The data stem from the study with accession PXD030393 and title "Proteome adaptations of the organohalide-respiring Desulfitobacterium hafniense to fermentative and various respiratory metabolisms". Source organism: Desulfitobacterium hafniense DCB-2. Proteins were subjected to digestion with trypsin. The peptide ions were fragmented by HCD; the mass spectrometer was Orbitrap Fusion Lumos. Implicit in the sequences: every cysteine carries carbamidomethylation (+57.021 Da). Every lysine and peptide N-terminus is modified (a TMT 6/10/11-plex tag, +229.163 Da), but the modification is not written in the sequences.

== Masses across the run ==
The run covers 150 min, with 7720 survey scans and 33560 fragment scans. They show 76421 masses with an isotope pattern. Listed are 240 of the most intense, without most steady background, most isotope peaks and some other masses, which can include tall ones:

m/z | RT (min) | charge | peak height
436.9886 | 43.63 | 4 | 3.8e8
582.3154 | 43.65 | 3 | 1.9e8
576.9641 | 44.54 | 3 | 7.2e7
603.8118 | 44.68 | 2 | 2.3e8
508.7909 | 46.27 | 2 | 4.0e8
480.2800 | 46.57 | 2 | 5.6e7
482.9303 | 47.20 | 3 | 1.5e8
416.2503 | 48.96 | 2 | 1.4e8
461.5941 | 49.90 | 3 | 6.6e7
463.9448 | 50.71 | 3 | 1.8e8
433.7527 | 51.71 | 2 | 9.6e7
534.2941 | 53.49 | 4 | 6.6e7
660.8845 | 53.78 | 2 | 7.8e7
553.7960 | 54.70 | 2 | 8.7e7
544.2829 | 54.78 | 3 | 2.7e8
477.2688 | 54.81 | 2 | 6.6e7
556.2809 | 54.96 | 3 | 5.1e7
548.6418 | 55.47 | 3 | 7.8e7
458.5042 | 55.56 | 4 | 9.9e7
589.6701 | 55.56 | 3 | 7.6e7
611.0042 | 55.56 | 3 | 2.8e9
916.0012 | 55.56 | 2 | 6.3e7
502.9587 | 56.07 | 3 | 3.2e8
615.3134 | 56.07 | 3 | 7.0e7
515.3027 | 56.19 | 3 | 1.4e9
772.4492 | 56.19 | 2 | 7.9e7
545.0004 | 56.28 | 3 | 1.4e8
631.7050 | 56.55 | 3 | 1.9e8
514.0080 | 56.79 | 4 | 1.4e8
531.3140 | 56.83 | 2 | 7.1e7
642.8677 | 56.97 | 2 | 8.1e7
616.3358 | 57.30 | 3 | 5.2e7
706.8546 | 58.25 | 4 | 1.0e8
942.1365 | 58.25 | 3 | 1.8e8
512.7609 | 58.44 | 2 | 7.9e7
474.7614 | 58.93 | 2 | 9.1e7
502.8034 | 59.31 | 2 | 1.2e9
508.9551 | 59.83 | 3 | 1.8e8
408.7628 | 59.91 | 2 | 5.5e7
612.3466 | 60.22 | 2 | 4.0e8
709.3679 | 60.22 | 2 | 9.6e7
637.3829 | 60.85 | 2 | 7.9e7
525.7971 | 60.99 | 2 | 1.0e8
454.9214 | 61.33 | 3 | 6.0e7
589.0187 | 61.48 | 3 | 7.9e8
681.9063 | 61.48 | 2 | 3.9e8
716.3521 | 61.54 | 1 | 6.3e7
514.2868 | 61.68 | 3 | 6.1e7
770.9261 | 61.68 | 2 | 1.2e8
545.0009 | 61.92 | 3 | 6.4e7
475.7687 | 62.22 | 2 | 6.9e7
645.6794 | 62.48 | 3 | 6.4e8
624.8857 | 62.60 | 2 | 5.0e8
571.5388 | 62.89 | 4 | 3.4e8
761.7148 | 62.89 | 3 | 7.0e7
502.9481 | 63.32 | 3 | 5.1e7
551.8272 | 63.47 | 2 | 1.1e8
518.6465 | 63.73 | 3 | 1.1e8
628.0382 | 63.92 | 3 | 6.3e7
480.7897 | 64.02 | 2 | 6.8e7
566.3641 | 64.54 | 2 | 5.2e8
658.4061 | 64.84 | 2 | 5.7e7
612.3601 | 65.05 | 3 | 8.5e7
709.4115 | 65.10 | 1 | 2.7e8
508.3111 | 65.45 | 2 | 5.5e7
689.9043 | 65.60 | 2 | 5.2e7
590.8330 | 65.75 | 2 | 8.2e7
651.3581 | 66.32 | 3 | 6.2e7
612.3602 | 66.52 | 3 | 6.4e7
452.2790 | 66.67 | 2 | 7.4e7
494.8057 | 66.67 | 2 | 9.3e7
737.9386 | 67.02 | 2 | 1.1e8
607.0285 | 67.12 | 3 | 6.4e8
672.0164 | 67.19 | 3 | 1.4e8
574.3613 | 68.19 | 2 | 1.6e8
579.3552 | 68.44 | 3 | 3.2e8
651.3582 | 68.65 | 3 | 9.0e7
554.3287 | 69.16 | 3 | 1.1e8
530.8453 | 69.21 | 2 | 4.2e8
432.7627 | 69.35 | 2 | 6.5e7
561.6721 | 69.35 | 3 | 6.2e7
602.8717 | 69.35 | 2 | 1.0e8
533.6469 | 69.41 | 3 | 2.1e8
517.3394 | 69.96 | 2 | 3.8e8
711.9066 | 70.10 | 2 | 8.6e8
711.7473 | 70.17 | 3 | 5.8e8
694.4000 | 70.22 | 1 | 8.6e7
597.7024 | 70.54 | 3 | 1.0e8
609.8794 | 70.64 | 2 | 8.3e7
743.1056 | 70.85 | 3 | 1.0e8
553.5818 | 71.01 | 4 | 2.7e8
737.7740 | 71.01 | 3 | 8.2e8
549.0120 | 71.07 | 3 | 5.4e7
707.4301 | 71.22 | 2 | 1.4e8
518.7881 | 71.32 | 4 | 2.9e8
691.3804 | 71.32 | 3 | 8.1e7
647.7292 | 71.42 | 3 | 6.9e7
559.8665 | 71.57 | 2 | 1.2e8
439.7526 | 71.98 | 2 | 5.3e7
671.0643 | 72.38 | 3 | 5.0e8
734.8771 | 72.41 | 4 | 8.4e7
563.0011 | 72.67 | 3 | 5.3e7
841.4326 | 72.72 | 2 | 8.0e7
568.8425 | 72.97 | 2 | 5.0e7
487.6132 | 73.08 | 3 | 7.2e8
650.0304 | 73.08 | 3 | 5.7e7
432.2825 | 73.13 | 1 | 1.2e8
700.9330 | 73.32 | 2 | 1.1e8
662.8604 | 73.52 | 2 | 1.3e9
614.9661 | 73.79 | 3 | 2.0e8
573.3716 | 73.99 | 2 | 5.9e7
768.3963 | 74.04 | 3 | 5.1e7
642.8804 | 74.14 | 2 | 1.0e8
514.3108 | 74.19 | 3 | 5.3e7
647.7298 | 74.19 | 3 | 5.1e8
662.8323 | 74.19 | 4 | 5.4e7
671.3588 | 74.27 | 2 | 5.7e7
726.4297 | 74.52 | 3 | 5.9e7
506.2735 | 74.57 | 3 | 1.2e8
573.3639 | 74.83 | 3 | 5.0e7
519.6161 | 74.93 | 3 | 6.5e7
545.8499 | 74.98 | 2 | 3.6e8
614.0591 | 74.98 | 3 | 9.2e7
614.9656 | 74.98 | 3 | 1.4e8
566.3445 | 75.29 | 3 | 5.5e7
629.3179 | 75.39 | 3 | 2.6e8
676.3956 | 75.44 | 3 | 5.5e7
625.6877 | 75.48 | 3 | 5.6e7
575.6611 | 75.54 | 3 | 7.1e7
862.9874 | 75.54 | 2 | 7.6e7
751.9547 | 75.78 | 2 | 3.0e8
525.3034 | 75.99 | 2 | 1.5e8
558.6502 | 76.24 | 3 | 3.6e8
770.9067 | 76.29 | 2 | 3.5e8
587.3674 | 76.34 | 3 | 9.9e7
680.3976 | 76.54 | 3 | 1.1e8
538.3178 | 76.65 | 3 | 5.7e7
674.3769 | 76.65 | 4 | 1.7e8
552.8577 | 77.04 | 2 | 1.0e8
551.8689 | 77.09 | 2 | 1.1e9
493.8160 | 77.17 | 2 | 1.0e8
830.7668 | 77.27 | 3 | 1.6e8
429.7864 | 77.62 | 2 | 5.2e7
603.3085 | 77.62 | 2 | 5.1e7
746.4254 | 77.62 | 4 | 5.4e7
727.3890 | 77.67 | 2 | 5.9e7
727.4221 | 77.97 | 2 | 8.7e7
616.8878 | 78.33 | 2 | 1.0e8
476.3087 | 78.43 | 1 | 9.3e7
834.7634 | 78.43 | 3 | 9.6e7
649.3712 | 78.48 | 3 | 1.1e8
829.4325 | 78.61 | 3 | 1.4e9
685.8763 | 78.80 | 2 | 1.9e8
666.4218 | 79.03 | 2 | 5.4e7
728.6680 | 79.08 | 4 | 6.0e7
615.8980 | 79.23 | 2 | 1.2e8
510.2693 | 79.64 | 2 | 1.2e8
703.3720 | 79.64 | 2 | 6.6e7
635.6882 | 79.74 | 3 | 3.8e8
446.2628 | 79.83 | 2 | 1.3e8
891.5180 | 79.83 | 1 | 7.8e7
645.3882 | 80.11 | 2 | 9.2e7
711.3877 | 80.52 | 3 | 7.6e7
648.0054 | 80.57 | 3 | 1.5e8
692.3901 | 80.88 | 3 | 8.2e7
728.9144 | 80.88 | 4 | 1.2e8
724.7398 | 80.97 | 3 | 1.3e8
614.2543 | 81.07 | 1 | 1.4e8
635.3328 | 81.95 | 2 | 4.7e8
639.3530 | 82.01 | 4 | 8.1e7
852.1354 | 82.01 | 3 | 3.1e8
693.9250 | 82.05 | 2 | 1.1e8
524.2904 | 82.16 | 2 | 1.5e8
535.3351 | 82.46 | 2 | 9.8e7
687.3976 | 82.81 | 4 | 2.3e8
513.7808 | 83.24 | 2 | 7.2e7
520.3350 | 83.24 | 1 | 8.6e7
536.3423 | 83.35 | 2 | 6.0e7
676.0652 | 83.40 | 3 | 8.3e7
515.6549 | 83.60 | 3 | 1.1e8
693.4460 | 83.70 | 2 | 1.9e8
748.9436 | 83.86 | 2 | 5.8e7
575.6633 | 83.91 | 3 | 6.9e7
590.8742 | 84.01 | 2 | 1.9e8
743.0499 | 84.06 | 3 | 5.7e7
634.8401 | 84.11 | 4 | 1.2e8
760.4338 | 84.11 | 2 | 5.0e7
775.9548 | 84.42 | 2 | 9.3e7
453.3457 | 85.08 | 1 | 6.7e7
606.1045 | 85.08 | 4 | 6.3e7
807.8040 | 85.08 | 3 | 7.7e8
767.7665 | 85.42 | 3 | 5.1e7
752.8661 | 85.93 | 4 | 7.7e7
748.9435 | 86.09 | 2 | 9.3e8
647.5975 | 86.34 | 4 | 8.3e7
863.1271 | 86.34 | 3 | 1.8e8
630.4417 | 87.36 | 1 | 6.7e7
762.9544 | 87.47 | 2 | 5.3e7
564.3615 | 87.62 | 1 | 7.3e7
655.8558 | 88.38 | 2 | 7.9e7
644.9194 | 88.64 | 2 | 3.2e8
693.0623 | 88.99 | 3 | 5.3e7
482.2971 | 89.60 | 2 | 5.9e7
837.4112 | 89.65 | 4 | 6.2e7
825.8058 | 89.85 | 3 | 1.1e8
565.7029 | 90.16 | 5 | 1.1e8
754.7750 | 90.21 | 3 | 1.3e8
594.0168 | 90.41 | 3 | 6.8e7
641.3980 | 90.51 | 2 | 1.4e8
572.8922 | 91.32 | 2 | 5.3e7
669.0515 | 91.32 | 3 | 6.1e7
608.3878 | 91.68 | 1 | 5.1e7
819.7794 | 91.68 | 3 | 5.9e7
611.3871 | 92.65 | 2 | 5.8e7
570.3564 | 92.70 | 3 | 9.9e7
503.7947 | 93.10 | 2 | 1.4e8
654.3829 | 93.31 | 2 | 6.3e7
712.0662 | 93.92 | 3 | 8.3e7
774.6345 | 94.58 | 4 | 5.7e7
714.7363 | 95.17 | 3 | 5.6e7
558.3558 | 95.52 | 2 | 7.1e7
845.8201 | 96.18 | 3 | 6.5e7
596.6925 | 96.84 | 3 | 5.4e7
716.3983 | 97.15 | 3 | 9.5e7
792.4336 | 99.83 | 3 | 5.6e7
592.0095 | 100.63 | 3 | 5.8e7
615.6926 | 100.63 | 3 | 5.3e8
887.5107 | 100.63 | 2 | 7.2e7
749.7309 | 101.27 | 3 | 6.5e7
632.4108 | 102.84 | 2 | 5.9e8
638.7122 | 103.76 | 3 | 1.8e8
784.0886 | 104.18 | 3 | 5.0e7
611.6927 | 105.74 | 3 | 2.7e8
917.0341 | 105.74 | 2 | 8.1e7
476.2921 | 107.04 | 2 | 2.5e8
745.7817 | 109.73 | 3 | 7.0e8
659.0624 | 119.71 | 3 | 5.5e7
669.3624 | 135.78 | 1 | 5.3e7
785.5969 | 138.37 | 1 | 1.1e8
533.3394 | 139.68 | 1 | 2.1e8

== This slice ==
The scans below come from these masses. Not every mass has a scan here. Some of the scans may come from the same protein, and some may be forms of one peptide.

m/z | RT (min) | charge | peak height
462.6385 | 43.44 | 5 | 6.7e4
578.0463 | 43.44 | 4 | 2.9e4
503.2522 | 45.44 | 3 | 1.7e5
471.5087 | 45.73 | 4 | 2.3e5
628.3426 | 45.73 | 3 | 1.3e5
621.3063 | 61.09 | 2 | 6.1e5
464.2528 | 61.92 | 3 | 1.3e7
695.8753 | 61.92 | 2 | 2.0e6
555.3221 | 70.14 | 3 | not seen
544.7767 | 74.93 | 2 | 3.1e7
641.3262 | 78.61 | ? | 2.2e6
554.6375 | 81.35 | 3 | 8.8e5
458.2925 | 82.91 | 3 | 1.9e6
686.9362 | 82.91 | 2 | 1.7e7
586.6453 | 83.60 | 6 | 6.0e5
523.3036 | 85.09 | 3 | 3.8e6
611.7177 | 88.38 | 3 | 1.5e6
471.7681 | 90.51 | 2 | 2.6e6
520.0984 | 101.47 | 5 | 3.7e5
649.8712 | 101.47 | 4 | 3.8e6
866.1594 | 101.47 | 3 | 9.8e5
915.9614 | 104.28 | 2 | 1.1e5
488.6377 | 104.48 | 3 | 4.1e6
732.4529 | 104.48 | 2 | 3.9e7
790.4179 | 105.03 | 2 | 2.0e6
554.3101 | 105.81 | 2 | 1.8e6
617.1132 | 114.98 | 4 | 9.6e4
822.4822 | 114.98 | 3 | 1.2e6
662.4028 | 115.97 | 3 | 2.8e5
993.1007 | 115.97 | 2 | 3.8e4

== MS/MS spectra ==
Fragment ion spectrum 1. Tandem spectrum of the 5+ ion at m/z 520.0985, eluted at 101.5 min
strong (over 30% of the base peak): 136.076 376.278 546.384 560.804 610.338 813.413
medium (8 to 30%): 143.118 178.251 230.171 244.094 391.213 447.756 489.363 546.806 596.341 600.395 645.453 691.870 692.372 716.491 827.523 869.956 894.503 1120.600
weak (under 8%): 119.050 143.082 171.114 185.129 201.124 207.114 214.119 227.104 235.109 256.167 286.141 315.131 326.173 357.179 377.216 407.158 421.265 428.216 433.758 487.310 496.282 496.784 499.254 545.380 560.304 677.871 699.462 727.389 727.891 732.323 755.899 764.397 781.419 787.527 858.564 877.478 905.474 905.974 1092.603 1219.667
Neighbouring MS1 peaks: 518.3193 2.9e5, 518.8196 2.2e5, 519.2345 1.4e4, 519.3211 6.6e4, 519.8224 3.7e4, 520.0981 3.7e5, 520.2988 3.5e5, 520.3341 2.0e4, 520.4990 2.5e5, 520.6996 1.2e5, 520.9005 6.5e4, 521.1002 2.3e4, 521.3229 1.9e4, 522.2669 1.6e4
Assignment: HREEIPEVYAGDIAAAVGLK - very high, 99%
Annotated peaks:
m/z 813.413: b12++
m/z 546.384: y3
m/z 560.804: b7++
m/z 376.278: y1
m/z 136.076: immonium Y
m/z 610.338: b8++
m/z 692.372: b9++ 13C
m/z 489.363: y2
m/z 691.870: b9++
m/z 645.453: y4
m/z 1120.600: b7
m/z 447.756: b5++
m/z 230.171: cleaved tag
m/z 143.118: int(AV-CO)
m/z 391.213: b4++
m/z 244.094: int(AGD)
m/z 894.503: b5
m/z 716.491: y5
m/z 869.956: b13++
m/z 787.527: y6
m/z 727.891: b10++ 13C
m/z 496.784: b6++ 13C
m/z 227.104: int(PE)
m/z 496.282: b6++
m/z 727.389: b10++
m/z 781.419: b4
m/z 699.462: y5-NH3
m/z 1219.667: b8
m/z 755.899: b11++
m/z 407.158: int(YAGD)
m/z 235.109: int(YA)
m/z 905.974: b14++ 13C
m/z 286.141: int(GDI)
m/z 905.474: b14++
m/z 143.082: int(AA)
m/z 326.173: int(PEV)
m/z 858.564: y7
m/z 185.129: int(IA)
m/z 207.114: int(YA-CO)
m/z 877.478: b5-NH3
m/z 214.119: int(AAA)
m/z 1092.603: a7
m/z 357.179: int(AGDI)
m/z 256.167: int(IAA)
m/z 764.397: b4-NH3
m/z 171.114: int(AV)

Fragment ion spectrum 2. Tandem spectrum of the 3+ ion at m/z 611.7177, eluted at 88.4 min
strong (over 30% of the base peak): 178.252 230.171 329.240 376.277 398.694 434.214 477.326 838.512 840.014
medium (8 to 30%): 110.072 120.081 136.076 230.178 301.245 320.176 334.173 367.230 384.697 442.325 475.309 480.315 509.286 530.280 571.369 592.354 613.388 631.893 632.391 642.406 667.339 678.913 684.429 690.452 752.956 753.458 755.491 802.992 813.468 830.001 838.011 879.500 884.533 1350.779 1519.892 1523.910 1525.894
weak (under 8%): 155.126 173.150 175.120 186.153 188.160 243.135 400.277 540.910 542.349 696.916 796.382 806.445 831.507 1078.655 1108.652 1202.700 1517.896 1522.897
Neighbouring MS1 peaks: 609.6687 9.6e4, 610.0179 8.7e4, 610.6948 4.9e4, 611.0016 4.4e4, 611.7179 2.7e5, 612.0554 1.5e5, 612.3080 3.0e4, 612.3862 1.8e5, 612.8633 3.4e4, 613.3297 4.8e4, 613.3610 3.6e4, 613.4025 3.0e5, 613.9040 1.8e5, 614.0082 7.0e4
Assignment: VLEAIEKDTK - very high, 99%
Annotated peaks:
m/z 230.171: cleaved tag
m/z 329.240: b1
m/z 376.277: y1
m/z 477.326: y2
m/z 753.458: y9++ 13C
m/z 678.913: b8++
m/z 301.245: a1
m/z 571.369: b3
m/z 592.354: y3
m/z 752.956: y9++
m/z 442.325: b2
m/z 642.406: b4
m/z 884.533: b6
m/z 475.309: y4++
m/z 631.893: y7++
m/z 755.491: b5
m/z 1078.655: y5

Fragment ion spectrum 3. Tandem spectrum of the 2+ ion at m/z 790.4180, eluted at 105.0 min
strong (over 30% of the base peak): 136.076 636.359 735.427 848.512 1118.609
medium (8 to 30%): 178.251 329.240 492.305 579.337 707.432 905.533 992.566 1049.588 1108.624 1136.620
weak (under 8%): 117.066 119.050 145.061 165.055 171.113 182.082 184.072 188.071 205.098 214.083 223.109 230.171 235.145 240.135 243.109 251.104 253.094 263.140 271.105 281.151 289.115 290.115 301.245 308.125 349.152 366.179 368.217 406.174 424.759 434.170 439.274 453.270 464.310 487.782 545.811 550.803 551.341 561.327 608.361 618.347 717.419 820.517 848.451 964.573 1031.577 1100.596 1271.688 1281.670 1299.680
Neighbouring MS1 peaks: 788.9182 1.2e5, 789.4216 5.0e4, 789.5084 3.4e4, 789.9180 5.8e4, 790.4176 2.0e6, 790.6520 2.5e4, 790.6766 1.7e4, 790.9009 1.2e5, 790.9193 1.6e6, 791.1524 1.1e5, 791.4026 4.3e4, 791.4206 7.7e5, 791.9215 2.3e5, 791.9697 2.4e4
Assignment: VYSGVLGSGSYVY - very high, 99%
Annotated peaks:
m/z 735.427: b5
m/z 136.076: immonium Y
m/z 636.359: b4
m/z 848.512: b6
m/z 1118.609: b10-H2O
m/z 905.533: b7
m/z 707.432: a5
m/z 1136.620: b10
m/z 329.240: b1
m/z 992.566: b8
m/z 492.305: b2
m/z 1049.588: b9
m/z 579.337: b3
m/z 1108.624: a10
m/z 230.171: cleaved tag
m/z 301.245: a1
m/z 145.061: int(SG)
m/z 223.109: int(YS-CO)
m/z 820.517: a6
m/z 1271.688: a11
m/z 182.082: y1
m/z 1031.577: b9-H2O
m/z 281.151: y2
m/z 290.115: int(YSG-H2O)
m/z 964.573: a8
m/z 618.347: b4-H2O
m/z 251.104: int(YS)
m/z 171.113: int(LG)
m/z 263.140: y2-H2O
m/z 1299.680: b11
m/z 117.066: int(SG-CO)
m/z 289.115: int(GSGS)
m/z 551.341: a3
m/z 308.125: int(YSG)
m/z 561.327: b3-H2O
m/z 464.310: a2
m/z 608.361: a4
m/z 717.419: b5-H2O
m/z 1281.670: b11-H2O

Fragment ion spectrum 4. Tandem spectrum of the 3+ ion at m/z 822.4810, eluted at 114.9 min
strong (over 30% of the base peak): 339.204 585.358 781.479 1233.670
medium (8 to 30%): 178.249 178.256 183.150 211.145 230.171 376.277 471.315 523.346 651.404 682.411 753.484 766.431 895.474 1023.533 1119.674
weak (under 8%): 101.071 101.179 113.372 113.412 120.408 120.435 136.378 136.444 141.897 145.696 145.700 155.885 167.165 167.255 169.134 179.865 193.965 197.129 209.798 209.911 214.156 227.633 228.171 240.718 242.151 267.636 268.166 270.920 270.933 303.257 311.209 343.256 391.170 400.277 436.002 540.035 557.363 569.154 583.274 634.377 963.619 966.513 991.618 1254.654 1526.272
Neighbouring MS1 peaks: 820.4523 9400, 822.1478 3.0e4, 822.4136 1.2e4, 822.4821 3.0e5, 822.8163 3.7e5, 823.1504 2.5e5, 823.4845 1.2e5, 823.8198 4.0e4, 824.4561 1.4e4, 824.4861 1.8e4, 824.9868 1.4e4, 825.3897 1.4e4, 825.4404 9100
Assignment: LGANPVPIQIPIGAEDQFK - very high, 99%
Annotated peaks:
m/z 585.358: b4
m/z 781.479: b6
m/z 339.204: int(PIQ)
m/z 1233.670: y9
m/z 183.150: int(PI-CO)
m/z 1023.533: y7
m/z 753.484: a6
m/z 211.145: int(PI)
m/z 651.404: y3
m/z 376.277: y1
m/z 682.411: b5
m/z 766.431: y4
m/z 1119.674: b9
m/z 230.171: cleaved tag
m/z 471.315: b3
m/z 895.474: y5
m/z 523.346: y2
m/z 991.618: b8
m/z 557.363: a4
m/z 634.377: y3-NH3
m/z 268.166: int(PIG)
m/z 966.513: y6
m/z 101.071: immonium Q
m/z 583.274: int(PIGAED)
m/z 214.156: int(IQ-CO)
m/z 400.277: b2
m/z 197.129: int(PV)
m/z 343.256: b1
m/z 963.619: a8
m/z 242.151: int(IQ)
m/z 169.134: int(PV-CO)

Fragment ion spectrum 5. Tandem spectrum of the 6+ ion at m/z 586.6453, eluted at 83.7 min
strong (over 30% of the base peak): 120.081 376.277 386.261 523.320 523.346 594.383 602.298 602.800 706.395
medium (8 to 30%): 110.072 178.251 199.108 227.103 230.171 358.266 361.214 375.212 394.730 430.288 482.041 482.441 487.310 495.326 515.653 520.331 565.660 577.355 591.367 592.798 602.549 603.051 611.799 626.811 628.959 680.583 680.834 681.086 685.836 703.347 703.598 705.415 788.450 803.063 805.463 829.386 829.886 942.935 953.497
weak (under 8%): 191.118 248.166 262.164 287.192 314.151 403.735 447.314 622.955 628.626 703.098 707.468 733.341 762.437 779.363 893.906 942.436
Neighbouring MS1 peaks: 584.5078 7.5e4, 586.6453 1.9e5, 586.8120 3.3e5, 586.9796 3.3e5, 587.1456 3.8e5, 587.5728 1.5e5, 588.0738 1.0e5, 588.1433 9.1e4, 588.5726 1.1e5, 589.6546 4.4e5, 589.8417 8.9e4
Assignment: GVHPETGEADERHSSDKDPFSALAFK - high, 90%
Annotated peaks:
m/z 376.277: y1
m/z 523.320: b3
m/z 523.346: y2
m/z 594.383: y3
m/z 120.081: immonium F
m/z 602.800: b10-H2O++
m/z 386.261: b2
m/z 577.355: y3-NH3
m/z 230.171: cleaved tag
m/z 495.326: a3
m/z 611.799: b10++
m/z 110.072: immonium H
m/z 375.212: b5++
m/z 227.103: int(PE)
m/z 199.108: int(PE-CO)
m/z 358.266: a2
m/z 262.164: b3++
m/z 707.468: y4
m/z 287.192: b1

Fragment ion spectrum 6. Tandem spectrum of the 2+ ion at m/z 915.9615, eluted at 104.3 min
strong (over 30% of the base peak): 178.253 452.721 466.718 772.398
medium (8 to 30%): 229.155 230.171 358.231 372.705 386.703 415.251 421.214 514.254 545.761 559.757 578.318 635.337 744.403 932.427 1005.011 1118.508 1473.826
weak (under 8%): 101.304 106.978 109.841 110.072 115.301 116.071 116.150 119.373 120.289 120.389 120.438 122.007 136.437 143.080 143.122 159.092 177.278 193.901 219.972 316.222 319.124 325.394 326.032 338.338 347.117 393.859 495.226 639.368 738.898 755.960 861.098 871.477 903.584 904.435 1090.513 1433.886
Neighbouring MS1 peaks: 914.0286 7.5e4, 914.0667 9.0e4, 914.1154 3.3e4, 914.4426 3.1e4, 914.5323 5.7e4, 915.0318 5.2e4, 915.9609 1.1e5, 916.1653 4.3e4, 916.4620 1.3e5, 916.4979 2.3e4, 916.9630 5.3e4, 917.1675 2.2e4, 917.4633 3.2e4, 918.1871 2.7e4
Assignment: GQYGHCWIEIEPL - very high, 99%
Annotated peaks:
m/z 466.718: b6++
m/z 772.398: b5
m/z 230.171: cleaved tag
m/z 229.155: y2
m/z 635.337: b4
m/z 559.757: b7++
m/z 415.251: b2
m/z 932.427: b6
m/z 744.403: a5
m/z 1118.508: b7
m/z 578.318: b3
m/z 904.435: a6
m/z 159.092: immonium W
m/z 110.072: immonium H
m/z 1090.513: a7

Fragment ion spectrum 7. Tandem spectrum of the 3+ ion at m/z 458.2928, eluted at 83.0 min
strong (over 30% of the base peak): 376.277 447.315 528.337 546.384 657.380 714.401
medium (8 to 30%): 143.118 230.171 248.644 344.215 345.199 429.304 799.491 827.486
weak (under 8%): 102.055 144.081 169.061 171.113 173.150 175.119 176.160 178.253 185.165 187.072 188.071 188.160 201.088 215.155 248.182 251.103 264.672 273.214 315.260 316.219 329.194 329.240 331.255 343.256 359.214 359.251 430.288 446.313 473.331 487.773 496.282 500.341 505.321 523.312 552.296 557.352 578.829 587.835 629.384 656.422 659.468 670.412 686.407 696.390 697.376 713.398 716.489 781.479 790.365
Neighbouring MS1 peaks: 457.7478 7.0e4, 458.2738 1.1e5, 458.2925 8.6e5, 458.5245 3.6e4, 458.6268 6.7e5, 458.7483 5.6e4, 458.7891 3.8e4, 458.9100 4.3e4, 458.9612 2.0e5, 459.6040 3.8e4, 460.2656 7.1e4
Assignment: NIAEGIVAK - very high, 99%
Annotated peaks:
m/z 714.401: b5
m/z 447.315: y2
m/z 546.384: y3
m/z 376.277: y1
m/z 528.337: b3
m/z 657.380: b4
m/z 344.215: b1
m/z 230.171: cleaved tag
m/z 827.486: b6
m/z 429.304: a2
m/z 799.491: a6
m/z 143.118: int(GI-CO)
m/z 629.384: a4
m/z 102.055: immonium E
m/z 430.288: y2-NH3
m/z 686.407: a5
m/z 500.341: a3
m/z 171.113: int(GI)
m/z 316.219: a1
m/z 716.489: y5
m/z 201.088: int(AE)
m/z 187.072: int(EG)
m/z 696.390: b5-H2O
m/z 697.376: b5-NH3
m/z 359.251: y1-NH3
m/z 659.468: y4
m/z 169.061: int(EG-H2O)

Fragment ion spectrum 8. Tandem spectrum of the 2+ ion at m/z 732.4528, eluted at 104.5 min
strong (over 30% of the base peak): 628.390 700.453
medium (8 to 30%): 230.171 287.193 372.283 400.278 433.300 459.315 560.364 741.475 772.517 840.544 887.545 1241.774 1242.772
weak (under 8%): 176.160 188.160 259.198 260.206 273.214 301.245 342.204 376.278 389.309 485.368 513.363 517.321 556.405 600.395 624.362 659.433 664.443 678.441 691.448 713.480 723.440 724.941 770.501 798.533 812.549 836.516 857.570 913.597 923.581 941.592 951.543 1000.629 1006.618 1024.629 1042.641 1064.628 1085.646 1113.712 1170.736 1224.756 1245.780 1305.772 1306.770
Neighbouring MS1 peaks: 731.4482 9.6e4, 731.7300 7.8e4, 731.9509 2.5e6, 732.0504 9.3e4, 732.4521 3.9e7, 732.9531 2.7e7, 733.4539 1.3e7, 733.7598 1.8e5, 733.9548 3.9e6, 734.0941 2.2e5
Assignment: GIIDLVTM(+15.99)K - very high, 99%
Annotated peaks:
m/z 700.453: prec-CH4SO++
m/z 628.390: b4
m/z 741.475: b5
m/z 230.171: cleaved tag
m/z 840.544: b6
m/z 400.278: b2
m/z 560.364: y3-CH4SO
m/z 772.517: y5-CH4SO
m/z 372.283: a2
m/z 287.193: b1
m/z 887.545: y6-CH4SO
m/z 459.315: y2-CH4SO
m/z 513.363: b3
m/z 1000.629: y7-CH4SO
m/z 659.433: y4-CH4SO
m/z 376.278: y1
m/z 941.592: b7
m/z 713.480: a5
m/z 812.549: a6
m/z 485.368: a3
m/z 600.395: a4
m/z 624.362: y3
m/z 923.581: b7-H2O
m/z 1024.629: b8-CH4SO
m/z 913.597: a7
m/z 259.198: a1
m/z 836.516: y5
m/z 1113.712: y8-CH4SO
m/z 342.204: int(IID)
m/z 951.543: y6
m/z 1064.628: y7

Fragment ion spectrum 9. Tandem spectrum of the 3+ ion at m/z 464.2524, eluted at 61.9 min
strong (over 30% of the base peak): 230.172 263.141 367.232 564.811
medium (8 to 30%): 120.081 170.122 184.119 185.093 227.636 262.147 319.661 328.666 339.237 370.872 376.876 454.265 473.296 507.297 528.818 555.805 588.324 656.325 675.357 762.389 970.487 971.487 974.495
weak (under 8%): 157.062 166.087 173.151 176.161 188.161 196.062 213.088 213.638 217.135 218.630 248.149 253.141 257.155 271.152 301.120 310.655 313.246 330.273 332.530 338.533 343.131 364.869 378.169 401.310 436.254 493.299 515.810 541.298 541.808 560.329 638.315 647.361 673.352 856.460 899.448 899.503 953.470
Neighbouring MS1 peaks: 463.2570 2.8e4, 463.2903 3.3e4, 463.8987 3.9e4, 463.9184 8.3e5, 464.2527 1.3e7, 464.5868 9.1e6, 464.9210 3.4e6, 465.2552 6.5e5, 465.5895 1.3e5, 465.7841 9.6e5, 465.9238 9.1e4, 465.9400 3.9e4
Assignment: HSSDKDPF - very high, 99%
Annotated peaks:
m/z 564.811: b6++
m/z 230.172: cleaved tag
m/z 263.141: y2
m/z 367.232: b1
m/z 656.325: b4
m/z 473.296: int(DK)
m/z 588.324: int(DKD)
m/z 184.119: b1++
m/z 328.666: b4++
m/z 507.297: b5++
m/z 339.237: a1
m/z 675.357: int(SDKD)
m/z 319.661: b4-H2O++
m/z 227.636: b2++
m/z 262.147: b3-H2O++
m/z 555.805: b6-H2O++
m/z 120.081: immonium F
m/z 454.265: b2
m/z 185.093: int(DP-CO)
m/z 218.630: b2-H2O++
m/z 166.087: y1
m/z 541.298: b3
m/z 213.088: int(DP)
m/z 271.152: b3++
m/z 378.169: y3
m/z 436.254: b2-H2O
m/z 638.315: b4-H2O
m/z 560.329: int(SDK)
m/z 647.361: int(SSDK)

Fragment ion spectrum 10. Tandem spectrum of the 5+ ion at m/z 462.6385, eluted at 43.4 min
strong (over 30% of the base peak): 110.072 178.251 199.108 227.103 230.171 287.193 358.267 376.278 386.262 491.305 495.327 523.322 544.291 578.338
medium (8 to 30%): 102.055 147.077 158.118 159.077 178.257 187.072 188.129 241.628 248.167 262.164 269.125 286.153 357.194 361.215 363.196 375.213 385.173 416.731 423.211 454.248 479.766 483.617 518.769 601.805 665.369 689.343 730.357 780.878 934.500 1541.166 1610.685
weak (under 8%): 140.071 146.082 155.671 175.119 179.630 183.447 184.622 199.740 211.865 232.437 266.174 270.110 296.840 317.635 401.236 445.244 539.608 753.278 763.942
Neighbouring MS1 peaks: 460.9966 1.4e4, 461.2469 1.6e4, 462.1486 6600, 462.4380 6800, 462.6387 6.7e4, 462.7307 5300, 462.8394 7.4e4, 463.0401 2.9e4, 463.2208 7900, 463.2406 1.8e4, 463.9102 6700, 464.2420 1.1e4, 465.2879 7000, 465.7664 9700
Against scan 5, this peptide measures about 1205.67 Da lighter. Shared peaks include that scan's b1, b2, b3, b3++, b5++ and y1.
Assignment: GVHPETGEADERHSSDK - very high, 99%
Annotated peaks:
m/z 523.322: b3
m/z 386.262: b2
m/z 110.072: immonium H
m/z 491.305: y2
m/z 358.267: a2
m/z 376.278: y1
m/z 495.327: a3
m/z 230.171: cleaved tag
m/z 578.338: y3
m/z 227.103: int(PE)
m/z 287.193: b1
m/z 544.291: y7++
m/z 199.108: int(PE-CO)
m/z 518.769: b8++
m/z 102.055: immonium E
m/z 262.164: b3++
m/z 730.357: y11++
m/z 363.196: y7+++
m/z 375.213: b5++
m/z 601.805: y8++
m/z 187.072: int(GE)
m/z 665.369: y4
m/z 479.766: y6++
m/z 780.878: y12++
m/z 159.077: int(TG)
m/z 286.153: int(ER)
m/z 416.731: b6-H2O++
m/z 385.173: int(PETG)
m/z 423.211: int(ERH)
m/z 454.248: b7++
m/z 445.244: b7-H2O++

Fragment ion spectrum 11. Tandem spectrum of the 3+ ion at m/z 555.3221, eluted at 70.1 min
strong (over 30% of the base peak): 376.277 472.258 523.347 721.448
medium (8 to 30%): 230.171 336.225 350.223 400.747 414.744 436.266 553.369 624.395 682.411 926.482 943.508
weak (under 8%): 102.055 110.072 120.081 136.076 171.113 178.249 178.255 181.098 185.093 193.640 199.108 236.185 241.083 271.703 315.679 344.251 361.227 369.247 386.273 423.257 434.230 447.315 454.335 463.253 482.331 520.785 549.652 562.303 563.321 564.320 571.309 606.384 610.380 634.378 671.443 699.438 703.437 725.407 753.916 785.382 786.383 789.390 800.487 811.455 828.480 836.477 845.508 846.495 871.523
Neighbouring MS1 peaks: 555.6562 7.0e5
Assignment: RLAEEDPTFK - very high, 99%
Annotated peaks:
m/z 472.258: b6++
m/z 721.448: y4
m/z 523.347: y2
m/z 376.277: y1
m/z 624.395: y3
m/z 943.508: b6
m/z 230.171: cleaved tag
m/z 414.744: b5++
m/z 553.369: b3-NH3
m/z 682.411: b4-NH3
m/z 926.482: b6-NH3
m/z 350.223: b4++
m/z 482.331: b2-NH3
m/z 828.480: b5
m/z 120.081: immonium F
m/z 171.113: int(PT-CO)
m/z 463.253: b6-H2O++
m/z 102.055: immonium E
m/z 520.785: b7++
m/z 811.455: b5-NH3
m/z 361.227: y4++
m/z 193.640: b1++
m/z 699.438: b4
m/z 199.108: int(PT)
m/z 703.437: y4-H2O
m/z 562.303: b8-H2O++
m/z 571.309: b8++
m/z 606.384: y3-H2O
m/z 800.487: a5
m/z 671.443: a4
m/z 836.477: y5
m/z 181.098: int(PT-H2O)
m/z 386.273: b1

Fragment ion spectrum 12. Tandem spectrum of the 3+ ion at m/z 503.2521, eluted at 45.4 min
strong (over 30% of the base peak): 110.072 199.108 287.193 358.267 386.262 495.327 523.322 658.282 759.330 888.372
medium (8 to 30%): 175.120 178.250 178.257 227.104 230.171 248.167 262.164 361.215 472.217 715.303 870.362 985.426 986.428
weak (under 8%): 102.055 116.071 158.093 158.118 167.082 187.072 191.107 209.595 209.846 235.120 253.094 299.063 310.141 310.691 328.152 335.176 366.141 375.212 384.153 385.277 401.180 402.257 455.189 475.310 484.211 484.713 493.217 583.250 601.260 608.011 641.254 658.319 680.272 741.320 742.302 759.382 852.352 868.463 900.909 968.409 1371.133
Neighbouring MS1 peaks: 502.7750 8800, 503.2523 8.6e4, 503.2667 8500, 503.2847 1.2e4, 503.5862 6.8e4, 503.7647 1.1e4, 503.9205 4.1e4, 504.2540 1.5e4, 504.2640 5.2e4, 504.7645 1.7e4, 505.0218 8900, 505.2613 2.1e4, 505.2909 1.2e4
Relative to scan 10, this peptide measures about 801.42 Da lighter. Shared peaks include scan 10's b1, b2, b3, b3++ and b5++.
Assignment: GVHPETGEAD(-18.01)ER - low, 60% or GVHPETGEADE(-18.01)R - very low, 30%
Annotated peaks, taking the likeliest candidate:
m/z 759.330: y7
m/z 386.262: b2
m/z 523.322: b3
m/z 358.267: a2
m/z 495.327: a3
m/z 110.072: immonium H
m/z 888.372: y8
m/z 199.108: int(PE-CO)
m/z 658.282: y6
m/z 287.193: b1
m/z 227.104: int(PE)
m/z 870.362: y8-H2O
m/z 472.217: y4
m/z 986.428: y9 13C
m/z 985.426: y9
m/z 230.171: cleaved tag
m/z 262.164: b3++
m/z 175.120: y1
m/z 493.217: y9++
m/z 310.141: int(PET-H2O)
m/z 455.189: y4-NH3
m/z 187.072: int(GE)
m/z 102.055: immonium E
m/z 310.691: b4++
m/z 741.320: y7-H2O
m/z 328.152: int(PET)
m/z 375.212: b5++
m/z 601.260: y5
m/z 401.180: y3
m/z 641.254: y6-NH3
m/z 484.211: y9-H2O++
m/z 235.120: int(HP)
m/z 742.302: y7-NH3
m/z 583.250: y5-H2O
m/z 158.093: y1-NH3
m/z 384.153: y3-NH3

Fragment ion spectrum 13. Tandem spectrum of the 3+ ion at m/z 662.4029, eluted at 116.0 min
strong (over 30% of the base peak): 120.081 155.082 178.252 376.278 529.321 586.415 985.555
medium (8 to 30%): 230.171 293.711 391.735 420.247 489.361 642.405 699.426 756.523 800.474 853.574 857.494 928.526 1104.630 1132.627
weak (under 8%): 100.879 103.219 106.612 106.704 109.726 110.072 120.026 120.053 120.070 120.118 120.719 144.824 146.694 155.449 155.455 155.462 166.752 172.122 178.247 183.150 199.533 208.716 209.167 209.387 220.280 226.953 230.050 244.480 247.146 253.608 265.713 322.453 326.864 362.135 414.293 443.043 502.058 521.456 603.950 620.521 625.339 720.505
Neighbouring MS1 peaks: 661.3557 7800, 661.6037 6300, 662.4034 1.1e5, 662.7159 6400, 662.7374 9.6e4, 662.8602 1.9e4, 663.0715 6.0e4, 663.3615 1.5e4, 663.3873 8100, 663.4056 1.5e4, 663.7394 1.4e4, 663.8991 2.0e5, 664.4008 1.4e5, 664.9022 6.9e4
Assignment: LADIGTGAGFPGIPLK - very high, 99%
Annotated peaks:
m/z 586.415: y3
m/z 985.555: b9
m/z 529.321: b3
m/z 155.082: int(PG)
m/z 120.081: immonium F
m/z 376.278: y1
m/z 853.574: y6
m/z 928.526: b8
m/z 642.405: b4
m/z 1104.630: a10
m/z 800.474: b6
m/z 230.171: cleaved tag
m/z 857.494: b7
m/z 699.426: b5
m/z 1132.627: b10
m/z 489.361: y2
m/z 293.711: y3++
m/z 756.523: y5
m/z 414.293: b2

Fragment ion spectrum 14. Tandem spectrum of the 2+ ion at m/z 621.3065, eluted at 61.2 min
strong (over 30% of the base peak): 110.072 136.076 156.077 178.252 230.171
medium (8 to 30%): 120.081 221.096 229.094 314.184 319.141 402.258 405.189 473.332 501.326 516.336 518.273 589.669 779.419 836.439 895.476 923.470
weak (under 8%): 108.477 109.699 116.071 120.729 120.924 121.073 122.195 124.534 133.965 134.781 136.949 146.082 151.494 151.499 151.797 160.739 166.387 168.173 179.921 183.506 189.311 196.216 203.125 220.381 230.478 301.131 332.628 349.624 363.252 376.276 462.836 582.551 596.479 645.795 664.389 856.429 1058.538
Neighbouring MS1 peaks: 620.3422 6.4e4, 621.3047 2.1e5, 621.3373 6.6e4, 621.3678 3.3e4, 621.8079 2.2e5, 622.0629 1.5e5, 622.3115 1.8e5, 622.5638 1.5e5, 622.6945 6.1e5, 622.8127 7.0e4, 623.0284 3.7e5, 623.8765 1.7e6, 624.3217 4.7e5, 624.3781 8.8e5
Assignment: ATVYDGSYH - very high, 99%
Annotated peaks:
m/z 156.077: y1
m/z 230.171: cleaved tag
m/z 110.072: immonium H
m/z 136.076: immonium Y
m/z 779.419: b5
m/z 501.326: b3
m/z 895.476: a7
m/z 402.258: b2
m/z 836.439: b6
m/z 923.470: b7
m/z 473.332: a3
m/z 319.141: y2
m/z 301.131: y2-H2O
m/z 664.389: b4

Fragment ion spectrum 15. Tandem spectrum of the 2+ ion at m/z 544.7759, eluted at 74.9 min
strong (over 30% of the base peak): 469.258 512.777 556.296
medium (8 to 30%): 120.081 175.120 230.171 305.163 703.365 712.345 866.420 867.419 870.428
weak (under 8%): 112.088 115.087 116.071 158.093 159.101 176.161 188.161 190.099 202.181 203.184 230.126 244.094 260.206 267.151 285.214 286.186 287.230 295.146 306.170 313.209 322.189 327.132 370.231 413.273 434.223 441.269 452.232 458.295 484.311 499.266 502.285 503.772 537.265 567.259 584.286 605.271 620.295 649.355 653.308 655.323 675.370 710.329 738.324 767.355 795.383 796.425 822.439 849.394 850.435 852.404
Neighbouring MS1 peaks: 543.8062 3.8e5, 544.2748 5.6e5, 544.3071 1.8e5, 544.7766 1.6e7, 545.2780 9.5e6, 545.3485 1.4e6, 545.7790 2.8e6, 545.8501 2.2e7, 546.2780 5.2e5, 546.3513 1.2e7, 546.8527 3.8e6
Assignment: M(+15.99)GADFFR - very high, 99%
Annotated peaks:
m/z 512.777: prec-CH4SO++
m/z 556.296: b4-CH4SO
m/z 469.258: y3
m/z 120.081: immonium F
m/z 175.120: y1
m/z 712.345: y6
m/z 703.365: b5-CH4SO
m/z 230.171: cleaved tag
m/z 305.163: y2-NH3
m/z 620.295: b4
m/z 158.093: y1-NH3
m/z 655.323: y5
m/z 441.269: b3-CH4SO
m/z 452.232: y3-NH3
m/z 850.435: b6-CH4SO
m/z 322.189: y2
m/z 584.286: y4
m/z 244.094: int(GAD)
m/z 370.231: b2-CH4SO
m/z 567.259: y4-NH3
m/z 112.088: immonium R-NH3

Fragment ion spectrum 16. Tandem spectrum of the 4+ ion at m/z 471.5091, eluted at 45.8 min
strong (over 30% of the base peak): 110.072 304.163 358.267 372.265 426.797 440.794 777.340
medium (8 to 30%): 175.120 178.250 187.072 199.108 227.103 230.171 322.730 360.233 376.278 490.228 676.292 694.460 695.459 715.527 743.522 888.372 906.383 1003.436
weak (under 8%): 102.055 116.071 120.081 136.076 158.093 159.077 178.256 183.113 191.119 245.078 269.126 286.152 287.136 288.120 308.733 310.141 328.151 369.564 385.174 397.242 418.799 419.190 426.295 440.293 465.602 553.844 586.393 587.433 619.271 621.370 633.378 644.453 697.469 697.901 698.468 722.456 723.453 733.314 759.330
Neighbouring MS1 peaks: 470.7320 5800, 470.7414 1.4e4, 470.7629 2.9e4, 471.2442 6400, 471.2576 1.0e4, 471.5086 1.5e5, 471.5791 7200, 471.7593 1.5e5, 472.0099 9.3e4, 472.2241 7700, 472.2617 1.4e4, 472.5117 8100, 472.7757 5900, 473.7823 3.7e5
Assignment: KGVHPETGEADER - very high, 99%
Annotated peaks:
m/z 304.163: y2
m/z 440.794: b4++
m/z 777.340: y7
m/z 372.265: b3++
m/z 110.072: immonium H
m/z 199.108: int(PE-CO)
m/z 676.292: y6
m/z 175.120: y1
m/z 906.383: y8
m/z 227.103: int(PE)
m/z 490.228: y4
m/z 322.730: b2++
m/z 715.527: a3
m/z 888.372: y8-H2O
m/z 230.171: cleaved tag
m/z 187.072: int(GE)
m/z 743.522: b3
m/z 1003.436: y9
m/z 644.453: b2
m/z 288.120: int(ETG)
m/z 310.141: y5++
m/z 619.271: y5
m/z 287.136: y2-NH3
m/z 102.055: immonium E
m/z 553.844: b6++
m/z 286.152: y2-H2O
m/z 159.077: int(TG)
m/z 158.093: y1-NH3
m/z 245.078: int(DE)
m/z 419.190: y3
m/z 369.564: b6+++
m/z 587.433: b1
m/z 385.174: int(PETG)
m/z 759.330: y7-H2O
m/z 328.151: int(PET)

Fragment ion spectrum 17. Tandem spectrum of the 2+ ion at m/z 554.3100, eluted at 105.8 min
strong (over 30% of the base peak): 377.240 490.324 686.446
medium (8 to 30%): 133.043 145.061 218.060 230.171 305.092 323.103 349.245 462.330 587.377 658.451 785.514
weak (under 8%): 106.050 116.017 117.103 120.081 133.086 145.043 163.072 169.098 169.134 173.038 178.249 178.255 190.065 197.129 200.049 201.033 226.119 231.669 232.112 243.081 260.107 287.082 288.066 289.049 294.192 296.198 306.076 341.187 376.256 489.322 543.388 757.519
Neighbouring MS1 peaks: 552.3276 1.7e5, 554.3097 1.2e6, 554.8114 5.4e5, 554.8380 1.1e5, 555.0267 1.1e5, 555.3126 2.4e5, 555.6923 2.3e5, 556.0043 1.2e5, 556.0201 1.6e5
Assignment: FIPVVCGS - very high, 99%
Annotated peaks:
m/z 490.324: b2
m/z 686.446: b4
m/z 377.240: b1
m/z 133.043: immonium C(cam)
m/z 658.451: a4
m/z 230.171: cleaved tag
m/z 305.092: y3-H2O
m/z 587.377: b3
m/z 785.514: b5
m/z 462.330: a2
m/z 218.060: int(CG)
m/z 349.245: a1
m/z 323.103: y3
m/z 145.061: y2-H2O
m/z 757.519: a5
m/z 163.072: y2
m/z 260.107: int(VC)
m/z 106.050: y1
m/z 190.065: int(CG-CO)
m/z 197.129: int(PV)
m/z 169.134: int(PV-CO)
m/z 232.112: int(VC-CO)
m/z 296.198: int(PVV)
m/z 120.081: immonium F

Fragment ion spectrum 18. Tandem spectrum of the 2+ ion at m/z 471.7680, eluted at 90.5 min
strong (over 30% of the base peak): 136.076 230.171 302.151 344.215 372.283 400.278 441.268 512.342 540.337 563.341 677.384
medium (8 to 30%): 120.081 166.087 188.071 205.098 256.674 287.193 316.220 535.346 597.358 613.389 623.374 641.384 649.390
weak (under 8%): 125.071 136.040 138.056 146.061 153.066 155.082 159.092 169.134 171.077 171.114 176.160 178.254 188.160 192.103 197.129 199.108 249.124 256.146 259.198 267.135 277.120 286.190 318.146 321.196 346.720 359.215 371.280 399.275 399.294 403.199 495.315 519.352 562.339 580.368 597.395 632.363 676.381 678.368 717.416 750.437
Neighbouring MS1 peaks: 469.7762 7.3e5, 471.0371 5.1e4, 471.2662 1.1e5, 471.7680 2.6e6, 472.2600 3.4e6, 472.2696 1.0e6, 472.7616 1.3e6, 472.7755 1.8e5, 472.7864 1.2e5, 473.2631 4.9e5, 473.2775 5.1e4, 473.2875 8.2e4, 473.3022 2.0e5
Assignment: no peptide assigned

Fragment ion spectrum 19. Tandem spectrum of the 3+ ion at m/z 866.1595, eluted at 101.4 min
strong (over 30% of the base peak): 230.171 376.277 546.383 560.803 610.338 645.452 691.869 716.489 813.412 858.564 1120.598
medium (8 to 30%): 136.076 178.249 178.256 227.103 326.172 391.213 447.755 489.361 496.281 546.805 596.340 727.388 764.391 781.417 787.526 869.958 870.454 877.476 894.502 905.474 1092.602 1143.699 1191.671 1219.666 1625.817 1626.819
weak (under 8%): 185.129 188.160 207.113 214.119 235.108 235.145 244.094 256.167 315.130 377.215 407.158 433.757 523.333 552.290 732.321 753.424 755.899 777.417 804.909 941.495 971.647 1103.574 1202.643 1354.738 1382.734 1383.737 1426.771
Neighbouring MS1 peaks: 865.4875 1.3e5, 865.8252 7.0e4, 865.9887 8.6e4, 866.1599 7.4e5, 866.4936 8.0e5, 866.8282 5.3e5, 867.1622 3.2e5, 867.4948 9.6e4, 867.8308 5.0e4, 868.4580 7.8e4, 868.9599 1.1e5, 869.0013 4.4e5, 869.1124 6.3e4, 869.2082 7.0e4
Same neutral mass as scan 1, at another charge and at about the same time. The peaks in common include that scan's b14++, y1, y2, y3, y4, y5, y6 and y7.
Assignment: HREEIPEVYAGDIAAAVGLK - very high, 99%
Annotated peaks:
m/z 813.412: b12++
m/z 546.383: y3
m/z 560.803: b7++
m/z 376.277: y1
m/z 1120.598: b7
m/z 858.564: y7
m/z 645.452: y4
m/z 610.338: b8++
m/z 230.171: cleaved tag
m/z 716.489: y5
m/z 691.869: b9++
m/z 781.417: b4
m/z 787.526: y6
m/z 136.076: immonium Y
m/z 894.502: b5
m/z 489.361: y2
m/z 391.213: b4++
m/z 1219.666: b8
m/z 1092.602: a7
m/z 727.388: b10++
m/z 227.103: int(PE)
m/z 877.476: b5-NH3
m/z 1626.819: b12 13C
m/z 870.454: b13++ 13C
m/z 905.474: b14++
m/z 1191.671: a8
m/z 326.172: int(PEV)
m/z 764.391: b4-NH3
m/z 1625.817: b12
m/z 869.958: b13++
m/z 1143.699: y10
m/z 447.755: b5++
m/z 496.281: b6++
m/z 1202.643: b8-NH3
m/z 971.647: y8
m/z 753.424: a4
m/z 407.158: int(YAGD)
m/z 1103.574: b7-NH3
m/z 1354.738: a9
m/z 235.108: int(YA)
m/z 214.119: int(AAA)
m/z 244.094: int(AGD)
m/z 1383.737: b9 13C
m/z 1382.734: b9
m/z 185.129: int(IA)
m/z 256.167: int(IAA)
m/z 755.899: b11++
m/z 552.290: b7-NH3++
m/z 523.333: b2
m/z 207.113: int(YA-CO)

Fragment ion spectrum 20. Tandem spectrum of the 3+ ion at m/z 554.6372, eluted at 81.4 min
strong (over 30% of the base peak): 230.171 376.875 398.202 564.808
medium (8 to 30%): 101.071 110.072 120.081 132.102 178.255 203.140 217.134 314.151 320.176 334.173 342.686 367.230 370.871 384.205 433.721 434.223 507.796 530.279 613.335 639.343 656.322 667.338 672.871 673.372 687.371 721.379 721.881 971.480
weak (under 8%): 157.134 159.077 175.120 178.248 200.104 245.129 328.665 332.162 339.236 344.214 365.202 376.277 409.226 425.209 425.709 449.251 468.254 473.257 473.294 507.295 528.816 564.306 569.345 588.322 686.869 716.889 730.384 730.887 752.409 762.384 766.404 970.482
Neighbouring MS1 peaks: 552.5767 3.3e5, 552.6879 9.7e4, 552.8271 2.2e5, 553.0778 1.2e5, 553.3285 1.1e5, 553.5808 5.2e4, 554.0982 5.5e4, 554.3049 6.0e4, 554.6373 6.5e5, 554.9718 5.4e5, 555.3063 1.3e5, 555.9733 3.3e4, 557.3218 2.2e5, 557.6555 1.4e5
Against scan 9, this peptide measures about 271.15 Da heavier. Shared peaks include scan 9's b1, b4, b4++, b5++ and b6++.
Assignment: HSSDKDPFSAL - very high, 99%
Annotated peaks:
m/z 564.808: b6++
m/z 230.171: cleaved tag
m/z 132.102: y1
m/z 367.230: b1
m/z 110.072: immonium H
m/z 687.371: b8++ 13C
m/z 120.081: immonium F
m/z 203.140: y2
m/z 721.379: b9-H2O++
m/z 613.335: b7++
m/z 314.151: int(PFS-H2O)
m/z 656.322: b4
m/z 686.869: b8++
m/z 328.665: b4++
m/z 507.295: b5++
m/z 588.322: int(DKD)
m/z 730.887: b9++ 13C
m/z 730.384: b9++
m/z 339.236: a1
m/z 332.162: int(PFS)

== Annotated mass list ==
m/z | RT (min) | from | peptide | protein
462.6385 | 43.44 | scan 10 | GVHPETGEADERHSSDK | fusA
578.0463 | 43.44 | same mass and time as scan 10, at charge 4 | GVHPETGEADERHSSDK | fusA
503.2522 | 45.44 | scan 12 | GVHPETGEAD(-18.01)ER (site uncertain) | fusA
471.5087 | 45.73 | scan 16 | KGVHPETGEADER | fusA
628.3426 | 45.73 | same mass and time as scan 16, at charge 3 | KGVHPETGEADER | fusA
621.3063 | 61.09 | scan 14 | ATVYDGSYH | fusA
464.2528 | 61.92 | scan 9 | HSSDKDPF | fusA
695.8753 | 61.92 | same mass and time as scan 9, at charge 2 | HSSDKDPF | fusA
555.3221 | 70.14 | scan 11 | RLAEEDPTFK | fusA
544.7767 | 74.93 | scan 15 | M(+15.99)GADFFR | fusA
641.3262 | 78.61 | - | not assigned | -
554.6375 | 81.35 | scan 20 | HSSDKDPFSAL | fusA
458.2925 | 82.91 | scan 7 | NIAEGIVAK | fusA
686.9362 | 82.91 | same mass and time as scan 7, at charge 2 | NIAEGIVAK | fusA
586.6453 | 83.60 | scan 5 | GVHPETGEADERHSSDKDPFSALAFK | fusA
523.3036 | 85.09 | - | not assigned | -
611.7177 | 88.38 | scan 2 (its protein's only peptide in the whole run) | VLEAIEKDTK | NADH dehydrogenase (Ubiquinone) 24 kDa subunit (B8G2D4) (rests on one peptide)
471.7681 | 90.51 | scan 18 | not assigned | -
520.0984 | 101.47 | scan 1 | HREEIPEVYAGDIAAAVGLK | fusA
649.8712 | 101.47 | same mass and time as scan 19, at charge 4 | HREEIPEVYAGDIAAAVGLK | fusA
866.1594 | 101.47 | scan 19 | HREEIPEVYAGDIAAAVGLK | fusA
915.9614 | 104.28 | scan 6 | GQYGHCWIEIEPL | fusA
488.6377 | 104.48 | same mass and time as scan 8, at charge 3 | GIIDLVTM(+15.99)K | fusA
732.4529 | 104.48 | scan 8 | GIIDLVTM(+15.99)K | fusA
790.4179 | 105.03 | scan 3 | VYSGVLGSGSYVY | fusA
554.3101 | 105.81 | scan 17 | FIPVVCGS | fusA
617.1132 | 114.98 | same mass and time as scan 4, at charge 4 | LGANPVPIQIPIGAEDQFK | fusA
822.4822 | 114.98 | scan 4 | LGANPVPIQIPIGAEDQFK | fusA
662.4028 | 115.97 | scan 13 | LADIGTGAGFPGIPLK | rsmG
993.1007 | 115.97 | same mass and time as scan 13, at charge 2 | LADIGTGAGFPGIPLK | rsmG

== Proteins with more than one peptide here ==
- Scans 1, 3, 4, 5, 6, 7, 8, 9, 10, 11, 12, 14, 15, 16, 17, 19 and 20: 16 peptides of Elongation factor G (fusA, B8G1W3). These scans cover residues 140-146, 155-182, 253-260, 288-314, 329-341, 361-380, 428-437, 503-515, 563-571 and 680-688 of its 692 residues.